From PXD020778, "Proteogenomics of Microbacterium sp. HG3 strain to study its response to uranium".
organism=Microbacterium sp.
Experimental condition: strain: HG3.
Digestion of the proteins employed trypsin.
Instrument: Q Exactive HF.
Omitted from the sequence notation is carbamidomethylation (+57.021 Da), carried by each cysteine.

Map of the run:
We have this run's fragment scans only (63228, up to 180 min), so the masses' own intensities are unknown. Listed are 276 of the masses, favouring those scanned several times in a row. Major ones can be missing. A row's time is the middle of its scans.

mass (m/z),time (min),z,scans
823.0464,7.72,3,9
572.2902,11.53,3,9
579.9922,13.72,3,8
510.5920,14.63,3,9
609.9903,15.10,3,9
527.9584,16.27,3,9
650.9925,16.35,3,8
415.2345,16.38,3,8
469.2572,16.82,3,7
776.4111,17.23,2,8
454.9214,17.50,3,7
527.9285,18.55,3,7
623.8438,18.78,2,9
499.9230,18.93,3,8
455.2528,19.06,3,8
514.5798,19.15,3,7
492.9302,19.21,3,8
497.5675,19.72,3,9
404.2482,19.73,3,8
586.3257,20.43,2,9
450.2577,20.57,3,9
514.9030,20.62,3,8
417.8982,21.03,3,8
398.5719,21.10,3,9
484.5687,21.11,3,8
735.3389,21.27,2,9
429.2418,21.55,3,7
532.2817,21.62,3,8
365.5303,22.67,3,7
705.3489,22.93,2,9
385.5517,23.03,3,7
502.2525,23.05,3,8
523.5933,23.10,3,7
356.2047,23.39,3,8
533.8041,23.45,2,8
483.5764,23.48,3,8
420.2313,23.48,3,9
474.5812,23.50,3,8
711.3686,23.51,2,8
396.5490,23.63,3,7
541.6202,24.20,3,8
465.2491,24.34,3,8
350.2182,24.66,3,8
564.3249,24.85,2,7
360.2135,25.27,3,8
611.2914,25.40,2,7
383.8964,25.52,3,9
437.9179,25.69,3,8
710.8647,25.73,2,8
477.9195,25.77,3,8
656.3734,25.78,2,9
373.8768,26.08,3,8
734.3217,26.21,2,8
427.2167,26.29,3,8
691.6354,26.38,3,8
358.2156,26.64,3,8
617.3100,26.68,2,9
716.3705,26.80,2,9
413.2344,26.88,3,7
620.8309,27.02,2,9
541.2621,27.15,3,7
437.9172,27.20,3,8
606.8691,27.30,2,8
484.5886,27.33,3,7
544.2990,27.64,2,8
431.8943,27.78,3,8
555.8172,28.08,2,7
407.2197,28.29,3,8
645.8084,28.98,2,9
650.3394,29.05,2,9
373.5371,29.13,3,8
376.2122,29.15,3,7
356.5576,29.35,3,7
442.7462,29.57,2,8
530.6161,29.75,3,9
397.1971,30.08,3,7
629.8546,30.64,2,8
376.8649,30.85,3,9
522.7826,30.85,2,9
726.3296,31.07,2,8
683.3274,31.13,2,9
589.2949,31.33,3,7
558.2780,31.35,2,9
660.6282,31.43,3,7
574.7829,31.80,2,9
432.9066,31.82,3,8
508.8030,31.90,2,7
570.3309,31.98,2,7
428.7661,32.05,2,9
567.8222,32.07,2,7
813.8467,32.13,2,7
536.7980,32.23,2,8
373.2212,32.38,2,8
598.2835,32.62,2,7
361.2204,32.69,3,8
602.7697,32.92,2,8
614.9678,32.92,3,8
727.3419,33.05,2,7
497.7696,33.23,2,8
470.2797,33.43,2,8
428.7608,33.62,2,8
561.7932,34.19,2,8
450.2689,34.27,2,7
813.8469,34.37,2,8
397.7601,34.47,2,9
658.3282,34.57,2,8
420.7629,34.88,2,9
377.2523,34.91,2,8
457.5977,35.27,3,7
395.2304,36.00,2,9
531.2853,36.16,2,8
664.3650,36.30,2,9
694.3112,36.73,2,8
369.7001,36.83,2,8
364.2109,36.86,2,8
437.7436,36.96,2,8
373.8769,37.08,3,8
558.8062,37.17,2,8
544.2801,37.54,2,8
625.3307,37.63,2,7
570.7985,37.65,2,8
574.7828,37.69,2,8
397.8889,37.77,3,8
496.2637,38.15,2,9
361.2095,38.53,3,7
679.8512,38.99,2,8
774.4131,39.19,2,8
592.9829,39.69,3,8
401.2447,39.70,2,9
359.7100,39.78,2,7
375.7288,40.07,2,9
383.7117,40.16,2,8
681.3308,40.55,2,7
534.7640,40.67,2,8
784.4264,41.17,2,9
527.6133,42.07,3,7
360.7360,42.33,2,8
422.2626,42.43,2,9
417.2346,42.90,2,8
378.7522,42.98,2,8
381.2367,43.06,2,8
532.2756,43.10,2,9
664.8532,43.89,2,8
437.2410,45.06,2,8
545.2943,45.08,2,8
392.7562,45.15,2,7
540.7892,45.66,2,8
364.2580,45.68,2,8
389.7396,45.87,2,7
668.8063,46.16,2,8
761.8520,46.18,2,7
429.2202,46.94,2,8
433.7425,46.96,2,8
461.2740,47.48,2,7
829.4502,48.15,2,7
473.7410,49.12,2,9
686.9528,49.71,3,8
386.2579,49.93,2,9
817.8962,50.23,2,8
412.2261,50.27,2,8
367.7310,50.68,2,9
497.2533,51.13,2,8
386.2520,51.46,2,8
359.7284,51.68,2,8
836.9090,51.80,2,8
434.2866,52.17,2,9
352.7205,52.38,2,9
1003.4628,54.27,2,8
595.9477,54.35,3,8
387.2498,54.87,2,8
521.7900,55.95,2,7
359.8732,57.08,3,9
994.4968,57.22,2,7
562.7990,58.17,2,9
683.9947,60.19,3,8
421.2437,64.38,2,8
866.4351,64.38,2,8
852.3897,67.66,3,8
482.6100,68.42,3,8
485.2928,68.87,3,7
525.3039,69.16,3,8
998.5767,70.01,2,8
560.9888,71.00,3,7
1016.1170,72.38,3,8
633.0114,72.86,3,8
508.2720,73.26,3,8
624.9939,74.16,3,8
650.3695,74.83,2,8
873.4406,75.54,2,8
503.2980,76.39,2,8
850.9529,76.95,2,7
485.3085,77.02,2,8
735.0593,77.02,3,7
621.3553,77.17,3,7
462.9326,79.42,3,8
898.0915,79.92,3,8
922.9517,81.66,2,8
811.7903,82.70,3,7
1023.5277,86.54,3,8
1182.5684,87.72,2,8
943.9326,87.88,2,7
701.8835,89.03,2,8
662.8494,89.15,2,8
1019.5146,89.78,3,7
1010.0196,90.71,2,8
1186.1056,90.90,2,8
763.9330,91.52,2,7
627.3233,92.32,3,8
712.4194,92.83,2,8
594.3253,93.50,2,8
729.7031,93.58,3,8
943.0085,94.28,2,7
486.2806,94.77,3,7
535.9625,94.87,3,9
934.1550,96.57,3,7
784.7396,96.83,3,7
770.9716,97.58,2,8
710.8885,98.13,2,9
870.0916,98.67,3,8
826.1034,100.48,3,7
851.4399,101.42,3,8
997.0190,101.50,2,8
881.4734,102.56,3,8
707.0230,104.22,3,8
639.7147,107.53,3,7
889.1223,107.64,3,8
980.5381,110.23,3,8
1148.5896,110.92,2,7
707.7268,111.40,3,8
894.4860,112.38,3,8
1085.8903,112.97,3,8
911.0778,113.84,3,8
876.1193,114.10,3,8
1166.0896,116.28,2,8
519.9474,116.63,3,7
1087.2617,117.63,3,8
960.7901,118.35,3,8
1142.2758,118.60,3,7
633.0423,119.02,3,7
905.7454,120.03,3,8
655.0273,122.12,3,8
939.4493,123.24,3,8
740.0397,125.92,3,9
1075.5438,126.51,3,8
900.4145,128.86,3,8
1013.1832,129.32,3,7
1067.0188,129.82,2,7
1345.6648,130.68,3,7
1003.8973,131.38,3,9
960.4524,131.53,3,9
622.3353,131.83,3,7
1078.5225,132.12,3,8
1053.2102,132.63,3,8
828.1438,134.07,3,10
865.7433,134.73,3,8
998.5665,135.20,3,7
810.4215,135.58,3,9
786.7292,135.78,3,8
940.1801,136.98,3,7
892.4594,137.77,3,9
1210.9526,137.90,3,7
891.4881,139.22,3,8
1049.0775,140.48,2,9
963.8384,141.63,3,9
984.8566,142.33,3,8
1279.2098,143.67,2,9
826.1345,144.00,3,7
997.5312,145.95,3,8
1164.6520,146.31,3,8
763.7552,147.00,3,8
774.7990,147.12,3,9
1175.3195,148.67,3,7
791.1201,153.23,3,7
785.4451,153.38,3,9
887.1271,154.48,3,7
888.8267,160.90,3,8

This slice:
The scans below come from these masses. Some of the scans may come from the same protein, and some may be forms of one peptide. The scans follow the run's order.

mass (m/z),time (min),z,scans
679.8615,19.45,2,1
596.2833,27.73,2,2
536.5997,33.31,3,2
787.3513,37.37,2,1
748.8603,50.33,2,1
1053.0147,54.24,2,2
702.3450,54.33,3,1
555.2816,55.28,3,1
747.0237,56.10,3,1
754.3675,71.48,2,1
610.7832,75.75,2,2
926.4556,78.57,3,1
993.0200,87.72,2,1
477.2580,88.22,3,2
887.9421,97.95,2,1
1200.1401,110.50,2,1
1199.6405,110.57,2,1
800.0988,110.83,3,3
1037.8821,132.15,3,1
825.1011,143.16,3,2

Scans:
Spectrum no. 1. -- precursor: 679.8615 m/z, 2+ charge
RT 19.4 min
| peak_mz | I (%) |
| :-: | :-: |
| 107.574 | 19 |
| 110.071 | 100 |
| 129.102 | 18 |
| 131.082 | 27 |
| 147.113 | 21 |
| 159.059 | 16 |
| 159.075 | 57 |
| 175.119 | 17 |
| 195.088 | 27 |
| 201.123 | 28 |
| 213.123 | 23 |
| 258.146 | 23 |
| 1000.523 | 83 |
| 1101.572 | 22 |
Fragment assignments:
147.113: y1
1000.523: y9
1101.572: y10
159.075: b2
258.146: b3
129.102: y1-H2O
201.123: y2-NH3
131.082: a2
Hits:
- SAVTPEDAKELAK, strong, 90%
From: Cell division protein FtsK (MLI01_16240, A0A4Y4B7H6, Microbacterium maritypicum)

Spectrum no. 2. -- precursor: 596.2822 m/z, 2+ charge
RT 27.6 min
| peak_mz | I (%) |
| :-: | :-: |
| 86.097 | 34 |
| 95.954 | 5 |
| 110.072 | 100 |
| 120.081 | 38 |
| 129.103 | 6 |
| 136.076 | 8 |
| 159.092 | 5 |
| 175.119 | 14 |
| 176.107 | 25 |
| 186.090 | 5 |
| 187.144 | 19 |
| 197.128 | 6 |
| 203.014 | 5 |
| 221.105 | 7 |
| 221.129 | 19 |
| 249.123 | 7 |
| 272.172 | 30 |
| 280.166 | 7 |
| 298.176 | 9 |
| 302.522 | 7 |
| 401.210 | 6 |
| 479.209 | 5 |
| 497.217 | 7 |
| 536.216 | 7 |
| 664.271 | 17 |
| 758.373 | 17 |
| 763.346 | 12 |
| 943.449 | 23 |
Fragment assignments:
175.119: y1
272.172: y2
401.210: y3
758.373: y6
943.449: y8
249.123: b2
221.129: a2
86.097: L/I immonium
120.081: F immonium
Hits:
- FTGQELDEPR, strong, 90%
From: Cell division protein FtsK (MLI01_16240, A0A4Y4B7H6, Microbacterium maritypicum)

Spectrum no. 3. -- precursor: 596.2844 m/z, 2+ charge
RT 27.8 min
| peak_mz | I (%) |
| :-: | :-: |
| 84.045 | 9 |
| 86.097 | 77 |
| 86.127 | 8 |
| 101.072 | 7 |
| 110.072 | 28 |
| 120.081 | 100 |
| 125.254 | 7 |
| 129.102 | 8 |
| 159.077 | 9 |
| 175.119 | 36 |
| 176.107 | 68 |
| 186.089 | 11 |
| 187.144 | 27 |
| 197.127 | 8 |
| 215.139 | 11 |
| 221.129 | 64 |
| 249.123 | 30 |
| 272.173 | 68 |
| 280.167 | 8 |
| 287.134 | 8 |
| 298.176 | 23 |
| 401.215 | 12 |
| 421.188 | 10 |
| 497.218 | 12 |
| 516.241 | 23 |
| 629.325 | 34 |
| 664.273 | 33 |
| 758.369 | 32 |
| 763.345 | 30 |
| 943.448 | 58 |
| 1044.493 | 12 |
Same precursor as scan 2 and at about the same time. Shared peaks include that scan's b2, y1, y2, y3, y6 and y8.
Fragment assignments:
175.119: y1
272.173: y2
401.215: y3
516.241: y4
629.325: y5
758.369: y6
943.448: y8
1044.493: y9
249.123: b2
221.129: a2
159.077: internal-TG
186.089: internal-GQ
287.134: internal-TGQ
84.045: E-H2O immonium
86.097: L/I immonium
101.072: Q immonium
120.081: F immonium
Hits:
- FTGQELDEPR, very strong, 99%
From: Cell division protein FtsK (MLI01_16240, A0A4Y4B7H6, Microbacterium maritypicum)

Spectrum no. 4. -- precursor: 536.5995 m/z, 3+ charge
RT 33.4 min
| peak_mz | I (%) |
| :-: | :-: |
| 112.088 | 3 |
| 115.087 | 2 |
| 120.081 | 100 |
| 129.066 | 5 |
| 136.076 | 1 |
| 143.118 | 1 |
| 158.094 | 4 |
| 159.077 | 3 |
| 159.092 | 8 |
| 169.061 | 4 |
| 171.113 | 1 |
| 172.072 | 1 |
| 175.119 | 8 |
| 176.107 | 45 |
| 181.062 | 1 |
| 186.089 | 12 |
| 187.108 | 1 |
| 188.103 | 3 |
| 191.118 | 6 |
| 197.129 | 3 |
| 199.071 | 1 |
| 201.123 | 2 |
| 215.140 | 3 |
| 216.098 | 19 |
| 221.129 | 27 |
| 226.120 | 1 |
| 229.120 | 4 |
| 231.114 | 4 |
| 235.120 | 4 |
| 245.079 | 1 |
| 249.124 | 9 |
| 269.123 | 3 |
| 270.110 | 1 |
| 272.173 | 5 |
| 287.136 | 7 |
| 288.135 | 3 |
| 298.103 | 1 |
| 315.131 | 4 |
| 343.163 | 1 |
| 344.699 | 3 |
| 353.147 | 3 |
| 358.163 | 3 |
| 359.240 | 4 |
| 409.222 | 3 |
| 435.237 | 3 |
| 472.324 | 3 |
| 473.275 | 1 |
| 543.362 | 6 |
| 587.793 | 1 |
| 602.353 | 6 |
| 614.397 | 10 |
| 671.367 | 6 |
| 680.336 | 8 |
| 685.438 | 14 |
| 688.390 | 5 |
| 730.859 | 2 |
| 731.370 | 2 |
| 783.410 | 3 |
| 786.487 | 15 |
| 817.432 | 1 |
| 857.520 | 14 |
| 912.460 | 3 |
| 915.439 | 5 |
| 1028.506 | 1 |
Compared with scan 3, the neutral mass is about 416.22 Da heavier. Recurring here: scan 3's b2, y1 and y2. Moved by the same mass: that scan's y3 to 817.432 (y6 here).
Fragment assignments:
175.119: y1
272.173: y2
435.237: y3
688.390: y5
344.699: y5 2+
817.432: y6
409.222: y6 2+
587.793: y9 2+
680.336: y11 2+
730.859: y12 2+
249.124: b2
158.094: y1-NH3
671.367: y5-NH3
915.439: y7-NH3
1028.506: y8-NH3
231.114: b2-H2O
288.135: b3-H2O
221.129: a2
159.077: internal-TG
186.089: internal-GQ
201.123: internal-LD-CO
229.120: internal-LD
245.079: internal-DE
315.131: internal-GQE
358.163: internal-ELD
112.088: R-NH3 immonium
120.081: F immonium
136.076: Y immonium
Hits:
- FTGQELDEPRYPR, very strong, 99%
From: Cell division protein FtsK (MLI01_16240, A0A4Y4B7H6, Microbacterium maritypicum)
Further peaks fit a co-eluting peptide: TNATAAALIAR, charge 2, m/z 536.81; its peaks: b2 216.098, b3 287.136, y3 359.240, y4 472.324, y5 543.362, y6 614.397, y7 685.438, y8 786.487, y9 857.520

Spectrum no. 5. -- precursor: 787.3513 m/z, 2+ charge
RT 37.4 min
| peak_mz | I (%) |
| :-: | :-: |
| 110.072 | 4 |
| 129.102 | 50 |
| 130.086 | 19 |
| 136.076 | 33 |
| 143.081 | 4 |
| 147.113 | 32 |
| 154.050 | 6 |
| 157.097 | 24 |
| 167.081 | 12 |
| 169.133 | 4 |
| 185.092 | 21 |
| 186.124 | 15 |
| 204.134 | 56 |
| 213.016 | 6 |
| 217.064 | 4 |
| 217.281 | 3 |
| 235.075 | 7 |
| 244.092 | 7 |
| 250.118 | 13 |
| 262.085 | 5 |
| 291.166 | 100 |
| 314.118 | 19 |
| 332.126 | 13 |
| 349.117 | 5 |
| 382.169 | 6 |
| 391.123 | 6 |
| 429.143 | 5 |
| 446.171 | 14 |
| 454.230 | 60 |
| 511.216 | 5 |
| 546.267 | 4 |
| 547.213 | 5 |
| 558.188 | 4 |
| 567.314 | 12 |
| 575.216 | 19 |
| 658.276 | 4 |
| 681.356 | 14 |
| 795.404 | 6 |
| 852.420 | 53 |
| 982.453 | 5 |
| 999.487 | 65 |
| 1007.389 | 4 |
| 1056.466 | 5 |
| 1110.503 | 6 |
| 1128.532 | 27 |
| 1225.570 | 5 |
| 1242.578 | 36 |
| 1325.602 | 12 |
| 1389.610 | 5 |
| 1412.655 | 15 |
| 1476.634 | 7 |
Fragment assignments:
147.113: y1
204.134: y2
291.166: y3
454.230: y4
567.314: y5
681.356: y6
795.404: y7
852.420: y8
999.487: y9
1128.532: y10
1242.578: y11
1389.610: y12
1476.634: y13
185.092: b2
332.126: b3
446.171: b4
575.216: b5
1007.389: b9
129.102: y1-H2O
130.086: y1-NH3
186.124: y2-H2O
982.453: y9-NH3
167.081: b2-H2O
314.118: b3-H2O
382.169: b4-CH4SO
429.143: b4-NH3
511.216: b5-CH4SO
558.188: b5-NH3
157.097: a2
217.064: internal-SM[Oxidation]-H2O
235.075: internal-SM[Oxidation]
244.092: internal-NE
262.085: internal-M[Oxidation]N
349.117: internal-SM[Oxidation]N
136.076: Y immonium
Hits:
- PSM[Oxidation]NEFGNNLYSGK, very strong, 99%
From: Protein-export membrane protein SecF (secF, A0AAD3ZZW4, Microbacterium maritypicum)

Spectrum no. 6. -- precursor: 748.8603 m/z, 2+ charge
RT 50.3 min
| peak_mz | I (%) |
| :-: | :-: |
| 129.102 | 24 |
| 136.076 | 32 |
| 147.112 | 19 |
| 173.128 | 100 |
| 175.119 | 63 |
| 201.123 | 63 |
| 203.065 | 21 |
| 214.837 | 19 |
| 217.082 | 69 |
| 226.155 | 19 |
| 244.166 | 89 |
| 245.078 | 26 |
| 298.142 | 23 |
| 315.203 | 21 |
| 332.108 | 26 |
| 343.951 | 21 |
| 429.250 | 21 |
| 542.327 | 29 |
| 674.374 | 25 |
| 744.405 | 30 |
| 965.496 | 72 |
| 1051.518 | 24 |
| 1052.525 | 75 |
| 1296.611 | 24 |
Fragment assignments:
147.112: y1
244.166: y2
315.203: y3
429.250: y4
542.327: y5
744.405: y7
1051.518: y10
201.123: b2
129.102: y1-H2O
226.155: y2-H2O
298.142: b3-H2O
173.128: a2
203.065: internal-SD
217.082: internal-ES
245.078: internal-DE
332.108: internal-SDE
136.076: Y immonium
1052.525: y10 isotope
Hits:
- LSDESGYAMLNAPK via the M+1 peak, very strong, 99%
From: Cell division protein FtsK (MLI01_16240, A0A4Y4B7H6, Microbacterium maritypicum)

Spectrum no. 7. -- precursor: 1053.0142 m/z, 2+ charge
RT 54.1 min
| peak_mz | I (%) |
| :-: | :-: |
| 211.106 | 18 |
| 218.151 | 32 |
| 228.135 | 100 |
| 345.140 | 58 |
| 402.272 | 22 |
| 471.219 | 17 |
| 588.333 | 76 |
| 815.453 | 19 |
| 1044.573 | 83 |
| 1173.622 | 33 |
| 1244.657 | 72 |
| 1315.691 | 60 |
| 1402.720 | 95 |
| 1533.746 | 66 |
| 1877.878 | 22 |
Fragment assignments:
218.151: y2
402.272: y4
588.333: y6
815.453: y8
1044.573: y10
1173.622: y11
1244.657: y12
1315.691: y13
1402.720: y14
1533.746: y15
1877.878: y18
228.135: b2
211.106: b2-NH3
345.140: internal-QTD
Hits:
- VQTDQMSAAETQQVGEALAK, very strong, 99%
From: Protein-export membrane protein SecF (secF, A0AAD3ZZW4, Microbacterium maritypicum)

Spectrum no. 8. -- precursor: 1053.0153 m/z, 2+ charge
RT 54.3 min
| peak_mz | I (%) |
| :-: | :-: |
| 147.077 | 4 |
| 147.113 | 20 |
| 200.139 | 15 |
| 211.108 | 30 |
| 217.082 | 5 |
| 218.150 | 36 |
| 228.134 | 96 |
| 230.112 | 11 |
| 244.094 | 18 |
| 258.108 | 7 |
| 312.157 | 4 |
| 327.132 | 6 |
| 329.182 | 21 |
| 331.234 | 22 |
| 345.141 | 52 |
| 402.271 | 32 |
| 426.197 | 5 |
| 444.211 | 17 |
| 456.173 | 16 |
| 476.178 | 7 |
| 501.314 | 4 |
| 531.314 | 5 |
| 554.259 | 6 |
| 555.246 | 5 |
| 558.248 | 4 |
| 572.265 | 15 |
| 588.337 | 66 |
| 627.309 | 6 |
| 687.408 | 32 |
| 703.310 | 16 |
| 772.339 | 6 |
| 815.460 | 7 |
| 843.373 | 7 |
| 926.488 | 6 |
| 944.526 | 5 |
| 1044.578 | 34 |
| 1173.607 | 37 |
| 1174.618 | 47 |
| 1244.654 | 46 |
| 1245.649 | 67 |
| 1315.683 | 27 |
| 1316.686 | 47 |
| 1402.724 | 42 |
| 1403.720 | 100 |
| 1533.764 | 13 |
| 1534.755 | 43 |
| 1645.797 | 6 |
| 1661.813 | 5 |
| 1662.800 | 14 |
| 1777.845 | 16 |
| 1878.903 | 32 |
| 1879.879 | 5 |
Same precursor as scan 7 and at about the same time. Recurring here: scan 7's y6, y8, y10, y11, y12, y13, y14 and y15.
Fragment assignments:
147.113: y1
218.150: y2
331.234: y3
402.271: y4
531.314: y5
588.337: y6
687.408: y7
815.460: y8
1044.578: y10
1173.607: y11
1244.654: y12
1315.683: y13
1402.724: y14
1533.764: y15
1661.813: y16
228.134: b2
329.182: b3
444.211: b4
572.265: b5
703.310: b6
926.488: y9-NH3
211.108: b2-NH3
312.157: b3-NH3
426.197: b4-H2O
554.259: b5-H2O
555.246: b5-NH3
772.339: b7-H2O
843.373: b8-H2O
200.139: a2
217.082: internal-TD
230.112: internal-QT
244.094: internal-DQ
258.108: internal-GEA
327.132: internal-QTD-H2O
345.141: internal-QTD
476.178: internal-TDQM
1174.618: y11 isotope
1245.649: y12 isotope
Hits:
- VQTDQMSAAETQQVGEALAK, very strong, 99%
From: Protein-export membrane protein SecF (secF, A0AAD3ZZW4, Microbacterium maritypicum)

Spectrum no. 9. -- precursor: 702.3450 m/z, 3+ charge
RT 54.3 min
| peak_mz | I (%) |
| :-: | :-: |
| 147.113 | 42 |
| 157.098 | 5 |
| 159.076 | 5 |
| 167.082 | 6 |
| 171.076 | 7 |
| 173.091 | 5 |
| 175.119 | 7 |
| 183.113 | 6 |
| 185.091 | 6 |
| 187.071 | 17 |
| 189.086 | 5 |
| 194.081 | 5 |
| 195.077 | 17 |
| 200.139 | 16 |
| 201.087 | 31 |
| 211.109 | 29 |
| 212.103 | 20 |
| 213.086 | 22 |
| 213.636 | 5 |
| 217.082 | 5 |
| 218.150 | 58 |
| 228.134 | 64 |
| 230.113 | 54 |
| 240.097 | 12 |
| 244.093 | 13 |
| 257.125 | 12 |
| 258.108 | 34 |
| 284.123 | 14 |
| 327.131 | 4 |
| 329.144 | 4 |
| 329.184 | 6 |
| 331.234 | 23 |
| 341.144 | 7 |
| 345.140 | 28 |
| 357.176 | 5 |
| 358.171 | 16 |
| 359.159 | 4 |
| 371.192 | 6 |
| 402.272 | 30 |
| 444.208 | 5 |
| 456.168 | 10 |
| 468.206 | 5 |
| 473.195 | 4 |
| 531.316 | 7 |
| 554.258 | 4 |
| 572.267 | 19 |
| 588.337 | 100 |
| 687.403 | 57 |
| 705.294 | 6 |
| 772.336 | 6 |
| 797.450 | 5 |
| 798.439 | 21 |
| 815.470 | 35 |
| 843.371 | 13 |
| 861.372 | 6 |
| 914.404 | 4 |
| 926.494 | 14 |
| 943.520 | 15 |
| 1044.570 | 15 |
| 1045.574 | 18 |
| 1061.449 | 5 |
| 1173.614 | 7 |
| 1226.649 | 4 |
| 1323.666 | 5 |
Same neutral mass as scan 7, in a different charge state and at about the same time. Shared peaks include scan 7's b2, y2, y4, y6, y8, y10 and y11.
Fragment assignments:
147.113: y1
218.150: y2
331.234: y3
402.272: y4
531.316: y5
588.337: y6
687.403: y7
815.470: y8
943.520: y9
1044.570: y10
1173.614: y11
228.134: b2
329.184: b3
444.208: b4
572.267: b5
861.372: b8
1061.449: b10
797.450: y8-H2O
798.439: y8-NH3
926.494: y9-NH3
1226.649: y12-H2O
211.109: b2-NH3
554.258: b5-H2O
772.336: b7-H2O
843.371: b8-H2O
914.404: b9-H2O
200.139: a2
157.098: internal-VG
159.076: internal-SA
173.091: internal-AE-CO
187.071: internal-GE
189.086: internal-TD-CO
201.087: internal-AE
212.103: internal-QT-H2O
217.082: internal-TD
230.113: internal-QT
240.097: internal-GEA-H2O
244.093: internal-DQ
257.125: internal-QQ
258.108: internal-GEA
327.131: internal-QTD-H2O
341.144: internal-ETQ-H2O
345.140: internal-QTD
357.176: internal-VGEA
358.171: internal-TQQ
359.159: internal-ETQ
371.192: internal-GEAL
1045.574: y10 isotope
Hits:
- VQTDQMSAAETQQVGEALAK, very strong, 99%
From: Protein-export membrane protein SecF (secF, A0AAD3ZZW4, Microbacterium maritypicum)

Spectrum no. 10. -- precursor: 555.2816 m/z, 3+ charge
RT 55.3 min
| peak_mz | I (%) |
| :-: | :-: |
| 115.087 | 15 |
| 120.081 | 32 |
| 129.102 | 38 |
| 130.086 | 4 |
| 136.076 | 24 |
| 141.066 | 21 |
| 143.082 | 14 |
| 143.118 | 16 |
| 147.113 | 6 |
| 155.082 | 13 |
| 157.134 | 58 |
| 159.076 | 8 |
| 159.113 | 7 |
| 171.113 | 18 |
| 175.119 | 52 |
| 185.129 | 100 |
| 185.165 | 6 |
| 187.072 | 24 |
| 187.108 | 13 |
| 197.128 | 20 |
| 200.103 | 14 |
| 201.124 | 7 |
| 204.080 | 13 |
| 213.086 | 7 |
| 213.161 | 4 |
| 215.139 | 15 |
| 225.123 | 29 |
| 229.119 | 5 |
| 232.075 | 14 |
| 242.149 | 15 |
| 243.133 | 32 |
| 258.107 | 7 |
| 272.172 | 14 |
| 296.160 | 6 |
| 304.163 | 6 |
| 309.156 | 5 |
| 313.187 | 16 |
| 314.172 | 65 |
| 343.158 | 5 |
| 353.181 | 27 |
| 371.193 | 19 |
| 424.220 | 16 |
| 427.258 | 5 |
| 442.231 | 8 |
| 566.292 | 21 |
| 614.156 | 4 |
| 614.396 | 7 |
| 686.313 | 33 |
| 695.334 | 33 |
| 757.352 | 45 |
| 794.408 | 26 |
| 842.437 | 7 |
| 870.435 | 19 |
Fragment assignments:
175.119: y1
304.163: y2
566.292: y4
695.334: y5
794.408: y6
686.313: b6
757.352: b7
870.435: b8
842.437: a8
136.076: Y immonium
Hits:
- RTESPDALVEYVER, very strong, 99%
From: Cell division protein FtsK (MLI01_16240, A0A4Y4B7H6, Microbacterium maritypicum)

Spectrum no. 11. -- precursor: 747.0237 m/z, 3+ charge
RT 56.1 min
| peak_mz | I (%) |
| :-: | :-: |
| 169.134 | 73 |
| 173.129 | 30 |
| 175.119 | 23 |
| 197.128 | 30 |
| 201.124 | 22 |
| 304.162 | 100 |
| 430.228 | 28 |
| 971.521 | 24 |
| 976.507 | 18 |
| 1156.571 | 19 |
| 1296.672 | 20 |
Fragment assignments:
175.119: y1
304.162: y2
971.521: y8
201.124: b2
173.129: a2
Hits:
- LSDESGYAM[Oxidation]LNAPKDVLDER, weak, 60%
- another sequence or form, weak, 40%
From: Cell division protein FtsK (MLI01_16240, A0A4Y4B7H6, Microbacterium maritypicum), if the peptide is right

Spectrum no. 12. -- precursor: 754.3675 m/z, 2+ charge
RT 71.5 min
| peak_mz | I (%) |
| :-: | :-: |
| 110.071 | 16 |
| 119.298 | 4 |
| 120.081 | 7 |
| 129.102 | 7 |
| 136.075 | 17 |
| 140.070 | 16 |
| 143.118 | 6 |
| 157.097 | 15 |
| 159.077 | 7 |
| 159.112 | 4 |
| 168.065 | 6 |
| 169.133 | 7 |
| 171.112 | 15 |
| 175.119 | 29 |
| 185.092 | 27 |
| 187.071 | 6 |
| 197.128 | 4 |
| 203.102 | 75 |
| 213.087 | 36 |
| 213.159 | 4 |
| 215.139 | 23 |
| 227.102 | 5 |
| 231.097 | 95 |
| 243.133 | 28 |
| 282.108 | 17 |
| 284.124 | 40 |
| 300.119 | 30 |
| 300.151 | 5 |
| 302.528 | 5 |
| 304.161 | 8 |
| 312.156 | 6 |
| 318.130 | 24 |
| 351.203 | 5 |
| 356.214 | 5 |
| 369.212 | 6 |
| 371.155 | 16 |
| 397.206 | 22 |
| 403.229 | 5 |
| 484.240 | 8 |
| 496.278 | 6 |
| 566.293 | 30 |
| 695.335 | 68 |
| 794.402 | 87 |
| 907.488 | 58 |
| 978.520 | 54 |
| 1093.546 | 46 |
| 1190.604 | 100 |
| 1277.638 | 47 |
Relative to scan 10, the neutral mass is about 156.10 Da lighter. Recurring here: scan 10's y1, y2, y4, y5 and y6.
Fragment assignments:
175.119: y1
304.161: y2
403.229: y3
566.293: y4
695.335: y5
794.402: y6
907.488: y7
978.520: y8
1093.546: y9
1190.604: y10
1277.638: y11
231.097: b2
318.130: b3
213.087: b2-H2O
300.119: b3-H2O
203.102: a2
157.097: internal-SP-CO
159.077: internal-DA-CO
185.092: internal-SP
187.071: internal-DA
213.159: internal-LV
284.124: internal-PDA
371.155: internal-SPDA
397.206: internal-PDAL
496.278: internal-PDALV
136.075: Y immonium
Hits:
- TESPDALVEYVER, very strong, 99%
From: Cell division protein FtsK (MLI01_16240, A0A4Y4B7H6, Microbacterium maritypicum)

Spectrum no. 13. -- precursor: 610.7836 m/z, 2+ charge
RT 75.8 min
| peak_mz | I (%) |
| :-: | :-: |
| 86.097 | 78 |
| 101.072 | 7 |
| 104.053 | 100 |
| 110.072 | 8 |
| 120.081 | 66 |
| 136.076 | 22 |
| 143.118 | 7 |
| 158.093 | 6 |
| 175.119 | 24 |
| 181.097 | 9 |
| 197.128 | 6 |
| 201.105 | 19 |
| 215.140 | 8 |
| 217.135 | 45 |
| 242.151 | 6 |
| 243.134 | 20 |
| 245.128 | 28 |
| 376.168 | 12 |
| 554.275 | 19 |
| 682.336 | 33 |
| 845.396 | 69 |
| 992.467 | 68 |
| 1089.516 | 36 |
Fragment assignments:
175.119: y1
554.275: y4
682.336: y5
845.396: y6
992.467: y7
1089.516: y8
376.168: b3
158.093: y1-NH3
201.105: a2
217.135: internal-PF-CO
245.128: internal-PF
101.072: Q immonium
104.053: M immonium
120.081: F immonium
136.076: Y immonium
Hits:
- MPFYQTFMR, very strong, 99%
From: Cell division protein FtsK (MLI01_16240, A0A4Y4B7H6, Microbacterium maritypicum)

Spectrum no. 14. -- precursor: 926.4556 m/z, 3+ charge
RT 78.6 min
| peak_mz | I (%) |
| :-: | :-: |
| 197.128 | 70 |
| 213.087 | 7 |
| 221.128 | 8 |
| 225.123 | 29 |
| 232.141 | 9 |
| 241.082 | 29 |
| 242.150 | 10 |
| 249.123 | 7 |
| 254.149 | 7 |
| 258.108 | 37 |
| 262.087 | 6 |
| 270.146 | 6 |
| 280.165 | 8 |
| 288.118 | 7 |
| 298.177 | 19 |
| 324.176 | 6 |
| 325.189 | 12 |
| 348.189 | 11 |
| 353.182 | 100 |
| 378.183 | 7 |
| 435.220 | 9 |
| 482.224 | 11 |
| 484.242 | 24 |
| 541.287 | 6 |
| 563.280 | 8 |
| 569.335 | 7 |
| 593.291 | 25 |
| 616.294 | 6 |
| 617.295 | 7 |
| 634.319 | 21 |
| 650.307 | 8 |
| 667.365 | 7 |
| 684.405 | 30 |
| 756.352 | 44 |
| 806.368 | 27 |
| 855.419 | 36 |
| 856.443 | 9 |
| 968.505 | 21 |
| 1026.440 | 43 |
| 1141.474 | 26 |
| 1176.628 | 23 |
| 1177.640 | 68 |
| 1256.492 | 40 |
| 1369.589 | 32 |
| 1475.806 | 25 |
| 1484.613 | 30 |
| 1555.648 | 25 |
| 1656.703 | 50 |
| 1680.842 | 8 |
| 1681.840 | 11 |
Fragment assignments:
348.189: y4
435.220: y5
593.291: y7
756.352: y8
855.419: y9
968.505: y10
1680.842: y17
225.123: b2
353.182: b3
482.224: b4
650.307: b6
197.128: a2
325.189: a3
1681.840: y17 isotope
Hits:
- [Gln->pyro-Glu]-QLQEPAYFHPDKDGSLLVYGTSGSGK, strong, 90%
From: Cell division protein FtsK (MLI01_16240, A0A4Y4B7H6, Microbacterium maritypicum)

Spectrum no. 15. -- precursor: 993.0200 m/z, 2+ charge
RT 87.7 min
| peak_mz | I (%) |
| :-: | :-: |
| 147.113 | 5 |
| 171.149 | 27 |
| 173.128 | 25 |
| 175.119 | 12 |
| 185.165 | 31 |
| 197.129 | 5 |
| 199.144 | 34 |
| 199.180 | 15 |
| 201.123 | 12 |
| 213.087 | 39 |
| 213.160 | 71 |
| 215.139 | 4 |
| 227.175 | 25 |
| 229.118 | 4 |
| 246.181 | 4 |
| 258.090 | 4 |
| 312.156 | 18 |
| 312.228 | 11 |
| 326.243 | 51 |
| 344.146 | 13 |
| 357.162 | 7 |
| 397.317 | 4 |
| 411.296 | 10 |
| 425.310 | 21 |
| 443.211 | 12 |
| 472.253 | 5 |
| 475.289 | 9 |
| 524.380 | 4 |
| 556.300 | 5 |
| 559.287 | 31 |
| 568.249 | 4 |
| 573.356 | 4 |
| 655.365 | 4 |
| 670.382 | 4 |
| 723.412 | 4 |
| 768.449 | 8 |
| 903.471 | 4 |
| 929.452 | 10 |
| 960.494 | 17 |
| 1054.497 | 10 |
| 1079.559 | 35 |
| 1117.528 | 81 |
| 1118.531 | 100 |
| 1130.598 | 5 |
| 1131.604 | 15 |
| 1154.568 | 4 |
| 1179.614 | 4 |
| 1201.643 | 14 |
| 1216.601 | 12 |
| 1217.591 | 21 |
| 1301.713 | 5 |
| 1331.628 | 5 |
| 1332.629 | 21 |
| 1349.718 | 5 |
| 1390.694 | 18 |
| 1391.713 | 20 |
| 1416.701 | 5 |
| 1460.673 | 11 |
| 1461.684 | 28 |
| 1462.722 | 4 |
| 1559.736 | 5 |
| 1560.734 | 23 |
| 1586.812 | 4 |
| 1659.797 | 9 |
Fragment assignments:
175.119: y1
472.253: y4
559.287: y5
1117.528: y10
1216.601: y11
1331.628: y12
1460.673: y13
1559.736: y14
213.160: b2
326.243: b3
425.310: b4
524.380: b5
768.449: b7
185.165: a2
397.317: a4
312.156: internal-DVP
312.228: internal-IVV
344.146: internal-VED
443.211: internal-VVED
1118.531: y10 isotope
1332.629: y12 isotope
1461.684: y13 isotope
1560.734: y14 isotope
Hits:
- VLIVVEDVPQFADSPAER via the M+1 peak, strong, 90%
From: Cell division protein FtsK (MLI01_16240, A0A4Y4B7H6, Microbacterium maritypicum)

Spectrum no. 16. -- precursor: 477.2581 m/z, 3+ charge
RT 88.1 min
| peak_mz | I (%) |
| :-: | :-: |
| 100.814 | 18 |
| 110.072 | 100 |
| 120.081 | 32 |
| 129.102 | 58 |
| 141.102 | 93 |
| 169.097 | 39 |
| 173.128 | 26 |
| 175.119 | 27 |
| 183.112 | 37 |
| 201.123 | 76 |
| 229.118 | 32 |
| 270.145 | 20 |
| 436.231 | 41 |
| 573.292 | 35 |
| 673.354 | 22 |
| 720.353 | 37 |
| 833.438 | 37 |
Fragment assignments:
175.119: y1
436.231: y4
573.292: y5
720.353: y6
833.438: y7
229.118: b2
201.123: a2
141.102: internal-PA-CO
169.097: internal-PA
270.145: internal-PAT
110.072: H immonium
120.081: F immonium
Hits:
- LDPATVLFHFGGR, very strong, 99%
From: Cell division protein FtsK (MLI01_16240, A0A4Y4B7H6, Microbacterium maritypicum)

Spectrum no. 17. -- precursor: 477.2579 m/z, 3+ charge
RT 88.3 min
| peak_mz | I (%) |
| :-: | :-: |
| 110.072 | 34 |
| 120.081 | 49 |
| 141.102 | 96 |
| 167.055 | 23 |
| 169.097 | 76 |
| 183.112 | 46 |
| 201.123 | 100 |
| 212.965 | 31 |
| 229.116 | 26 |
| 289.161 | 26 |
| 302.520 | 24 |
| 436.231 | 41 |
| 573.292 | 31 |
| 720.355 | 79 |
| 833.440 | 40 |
The same precursor as scan 16 and at about the same time. Shared peaks include that scan's b2, y4, y5, y6 and y7.
Fragment assignments:
289.161: y3
436.231: y4
573.292: y5
720.355: y6
833.440: y7
229.116: b2
201.123: a2
141.102: internal-PA-CO
169.097: internal-PA
110.072: H immonium
120.081: F immonium
Hits:
- LDPATVLFHFGGR, very strong, 99%
From: Cell division protein FtsK (MLI01_16240, A0A4Y4B7H6, Microbacterium maritypicum)

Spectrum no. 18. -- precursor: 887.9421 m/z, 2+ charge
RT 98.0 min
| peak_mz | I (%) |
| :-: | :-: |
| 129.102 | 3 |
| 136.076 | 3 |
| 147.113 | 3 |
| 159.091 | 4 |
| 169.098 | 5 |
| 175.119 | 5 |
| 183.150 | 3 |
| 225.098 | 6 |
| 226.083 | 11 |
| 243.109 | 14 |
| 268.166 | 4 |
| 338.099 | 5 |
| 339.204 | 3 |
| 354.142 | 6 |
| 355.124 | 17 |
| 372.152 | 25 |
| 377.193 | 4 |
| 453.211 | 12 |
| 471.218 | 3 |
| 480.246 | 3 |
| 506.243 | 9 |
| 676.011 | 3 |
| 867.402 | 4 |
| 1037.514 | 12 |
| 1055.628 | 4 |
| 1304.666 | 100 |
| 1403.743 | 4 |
Fragment assignments:
175.119: y1
377.193: y3
506.243: y4
867.402: y7
1037.514: y9
1304.666: y12
1403.743: y13
243.109: b2
372.152: b3
471.218: b4
225.098: b2-H2O
226.083: b2-NH3
354.142: b3-H2O
355.124: b3-NH3
453.211: b4-H2O
169.098: internal-PA
268.166: internal-VPA
339.204: internal-PAVA
Hits:
- QNEVPAVAVVFDEAMR, very strong, 99%
From: Cell division protein FtsK (MLI01_16240, A0A4Y4B7H6, Microbacterium maritypicum)

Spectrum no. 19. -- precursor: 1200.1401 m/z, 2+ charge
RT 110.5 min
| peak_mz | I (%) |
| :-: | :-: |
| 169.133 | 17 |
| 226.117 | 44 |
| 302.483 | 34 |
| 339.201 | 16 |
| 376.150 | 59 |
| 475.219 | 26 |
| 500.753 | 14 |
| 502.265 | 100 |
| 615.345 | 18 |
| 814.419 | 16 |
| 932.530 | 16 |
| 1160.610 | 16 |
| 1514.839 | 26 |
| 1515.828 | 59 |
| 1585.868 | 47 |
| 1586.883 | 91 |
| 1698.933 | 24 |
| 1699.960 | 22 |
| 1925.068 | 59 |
Fragment assignments:
502.265: y4
615.345: y5
1160.610: y10
1515.828: y15
1586.883: y16
1699.960: y17
1925.068: y19
475.219: b4
169.133: a2
376.150: internal-PYD
Hits:
- VPYDPQIAGGGAIVFAN[Deamidated]LLPETR, moderate, 65%
- another sequence or form, very weak, 35%

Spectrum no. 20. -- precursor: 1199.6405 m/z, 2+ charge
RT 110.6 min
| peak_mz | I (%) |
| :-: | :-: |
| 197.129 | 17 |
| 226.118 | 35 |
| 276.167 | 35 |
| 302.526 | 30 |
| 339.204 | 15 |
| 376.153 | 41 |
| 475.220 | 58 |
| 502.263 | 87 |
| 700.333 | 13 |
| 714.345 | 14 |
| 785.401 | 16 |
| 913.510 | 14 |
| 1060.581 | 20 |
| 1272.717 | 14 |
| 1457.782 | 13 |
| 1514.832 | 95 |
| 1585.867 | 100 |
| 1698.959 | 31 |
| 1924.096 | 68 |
Fragment assignments:
276.167: y2
502.263: y4
913.510: y8
1060.581: y9
1514.832: y15
1585.867: y16
1698.959: y17
197.129: b2
475.220: b4
700.333: b6
226.118: internal-PQ
339.204: internal-PQI
376.153: internal-PYD
714.345: internal-PYDPQI
Hits:
- VPYDPQIAGGGAIVFANLLPETR, strong, 90%

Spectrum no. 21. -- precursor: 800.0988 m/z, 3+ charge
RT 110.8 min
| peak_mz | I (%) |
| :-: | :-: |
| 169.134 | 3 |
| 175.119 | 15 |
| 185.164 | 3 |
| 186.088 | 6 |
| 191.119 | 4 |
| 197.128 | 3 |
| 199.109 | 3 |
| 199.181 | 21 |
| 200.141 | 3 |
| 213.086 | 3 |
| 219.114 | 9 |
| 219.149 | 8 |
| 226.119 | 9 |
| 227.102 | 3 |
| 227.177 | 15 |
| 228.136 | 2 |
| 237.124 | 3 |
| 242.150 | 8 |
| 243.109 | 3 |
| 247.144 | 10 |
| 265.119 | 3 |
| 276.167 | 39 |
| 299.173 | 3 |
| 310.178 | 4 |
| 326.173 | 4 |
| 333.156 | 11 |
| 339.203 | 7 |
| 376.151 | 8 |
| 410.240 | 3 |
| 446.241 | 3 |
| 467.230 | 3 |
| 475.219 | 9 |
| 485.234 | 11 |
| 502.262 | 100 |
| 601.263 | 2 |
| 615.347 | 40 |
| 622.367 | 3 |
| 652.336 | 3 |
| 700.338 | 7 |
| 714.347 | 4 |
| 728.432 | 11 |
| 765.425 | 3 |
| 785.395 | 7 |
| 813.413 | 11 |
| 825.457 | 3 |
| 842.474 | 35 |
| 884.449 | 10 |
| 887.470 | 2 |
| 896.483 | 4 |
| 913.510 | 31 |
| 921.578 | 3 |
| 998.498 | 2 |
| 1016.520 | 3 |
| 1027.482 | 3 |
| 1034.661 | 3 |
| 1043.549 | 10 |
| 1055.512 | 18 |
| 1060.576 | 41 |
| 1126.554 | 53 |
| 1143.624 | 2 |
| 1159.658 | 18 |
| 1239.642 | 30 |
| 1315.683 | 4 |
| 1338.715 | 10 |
The same neutral mass as scan 20, at another charge and at about the same time. Shared peaks include scan 20's b2, b4, b6, y2, y4, y8 and y9.
Fragment assignments:
175.119: y1
276.167: y2
502.262: y4
615.347: y5
728.432: y6
842.474: y7
913.510: y8
1060.576: y9
1159.658: y10
197.128: b2
475.219: b4
700.338: b6
813.413: b7
884.449: b8
998.498: b10
1055.512: b11
1126.554: b12
1239.642: b13
1338.715: b14
485.234: y4-NH3
299.173: y5-H2O 2+
896.483: y8-NH3
1043.549: y9-NH3
169.134: a2
186.088: internal-AN
191.119: internal-FA-CO
199.109: internal-PE-CO
199.181: internal-LL-CO
200.141: internal-NL-CO
213.086: internal-DP
219.114: internal-FA
219.149: internal-VF-CO
226.119: internal-PQ
227.102: internal-PE
227.177: internal-LL
228.136: internal-NL
242.150: internal-QI
243.109: internal-AGGG
247.144: internal-VF
333.156: internal-FAN
339.203: internal-PQI
376.151: internal-PYD
410.240: internal-PQIA
446.241: internal-FANL
601.263: internal-PYDPQ
714.347: internal-PYDPQI
Hits:
- VPYDPQIAGGGAIVFANLLPETR, very strong, 99%

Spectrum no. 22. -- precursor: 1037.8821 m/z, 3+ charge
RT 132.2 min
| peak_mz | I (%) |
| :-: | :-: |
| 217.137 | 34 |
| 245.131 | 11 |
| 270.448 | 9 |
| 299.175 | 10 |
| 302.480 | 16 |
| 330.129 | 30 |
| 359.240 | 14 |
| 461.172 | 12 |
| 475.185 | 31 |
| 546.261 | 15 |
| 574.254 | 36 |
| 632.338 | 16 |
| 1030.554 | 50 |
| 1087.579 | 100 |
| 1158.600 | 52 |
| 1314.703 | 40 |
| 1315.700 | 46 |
Fragment assignments:
359.240: y3
632.338: y6
1030.554: y10
1087.579: y11
1314.703: y14
245.131: b2
475.185: b4
574.254: b5
217.137: a2
546.261: a5
330.129: internal-DDV
1315.700: y14 isotope
Hits:
- MIDDVPILESLQSVGSIGVAGPTSLASDALR, strong, 90%
From: Cell division protein FtsK (MLI01_16240, A0A4Y4B7H6, Microbacterium maritypicum)

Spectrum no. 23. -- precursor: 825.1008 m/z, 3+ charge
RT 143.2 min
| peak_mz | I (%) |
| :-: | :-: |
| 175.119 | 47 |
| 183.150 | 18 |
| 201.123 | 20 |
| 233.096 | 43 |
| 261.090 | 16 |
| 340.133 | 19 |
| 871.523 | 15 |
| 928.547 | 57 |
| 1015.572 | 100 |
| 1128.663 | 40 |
Fragment assignments:
175.119: y1
871.523: y7
928.547: y8
1015.572: y9
1128.663: y10
261.090: b2
340.133: b3-H2O
233.096: a2
201.123: internal-LS
Hits:
- EMPLADSASTGTALLSGLEEIVLR, strong, 90%
From: Cell division protein FtsK (MLI01_16240, A0A4Y4B7H6, Microbacterium maritypicum)

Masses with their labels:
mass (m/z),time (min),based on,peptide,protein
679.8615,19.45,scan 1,SAVTPEDAKELAK,Cell division protein FtsK (A0A4Y4B7H6)
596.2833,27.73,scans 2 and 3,FTGQELDEPR,Cell division protein FtsK (A0A4Y4B7H6)
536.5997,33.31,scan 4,FTGQELDEPRYPR,Cell division protein FtsK (A0A4Y4B7H6)
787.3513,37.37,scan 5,PSM[Oxidation]NEFGNNLYSGK,secF
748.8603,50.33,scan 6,LSDESGYAMLNAPK via the M+1 peak,Cell division protein FtsK (A0A4Y4B7H6)
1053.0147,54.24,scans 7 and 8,VQTDQMSAAETQQVGEALAK,secF
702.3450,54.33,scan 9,VQTDQMSAAETQQVGEALAK,secF
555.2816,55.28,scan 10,RTESPDALVEYVER,Cell division protein FtsK (A0A4Y4B7H6)
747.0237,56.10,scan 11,LSDESGYAM[Oxidation]LNAPKDVLDER (uncertain),"Cell division protein FtsK (A0A4Y4B7H6), if the peptide is right"
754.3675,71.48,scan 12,TESPDALVEYVER,Cell division protein FtsK (A0A4Y4B7H6)
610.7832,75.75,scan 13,MPFYQTFMR,Cell division protein FtsK (A0A4Y4B7H6)
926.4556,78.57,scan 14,[Gln->pyro-Glu]-QLQEPAYFHPDKDGSLLVYGTSGSGK,Cell division protein FtsK (A0A4Y4B7H6)
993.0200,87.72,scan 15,VLIVVEDVPQFADSPAER via the M+1 peak,Cell division protein FtsK (A0A4Y4B7H6)
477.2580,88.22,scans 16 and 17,LDPATVLFHFGGR,Cell division protein FtsK (A0A4Y4B7H6)
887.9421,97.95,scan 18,QNEVPAVAVVFDEAMR,Cell division protein FtsK (A0A4Y4B7H6)
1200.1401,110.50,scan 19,VPYDPQIAGGGAIVFAN[Deamidated]LLPETR (uncertain),-
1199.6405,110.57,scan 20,VPYDPQIAGGGAIVFANLLPETR,-
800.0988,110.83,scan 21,VPYDPQIAGGGAIVFANLLPETR,-
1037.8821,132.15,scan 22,MIDDVPILESLQSVGSIGVAGPTSLASDALR,Cell division protein FtsK (A0A4Y4B7H6)
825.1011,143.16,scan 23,EMPLADSASTGTALLSGLEEIVLR,Cell division protein FtsK (A0A4Y4B7H6)

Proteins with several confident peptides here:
- Scans 1, 2, 3, 4, 6, 10, 12, 13, 14, 15, 16, 17, 18, 22 and 23: 13 peptides of Cell division protein FtsK (MLI01_16240, A0A4Y4B7H6, Microbacterium maritypicum). These scans cover residues 228-240, 327-342, 375-388, 398-428, 475-498, 1023-1048, 1162-1170, 1208-1221, 1340-1352, 1365-1377 and 1392-1409 of its 1499 residues. Scan 11 may belong here too.
- Scans 5, 7, 8 and 9: 2 peptides of Protein-export membrane protein SecF (secF, A0AAD3ZZW4, Microbacterium maritypicum). These scans cover residues 2-15 and 97-116 of its 329 residues.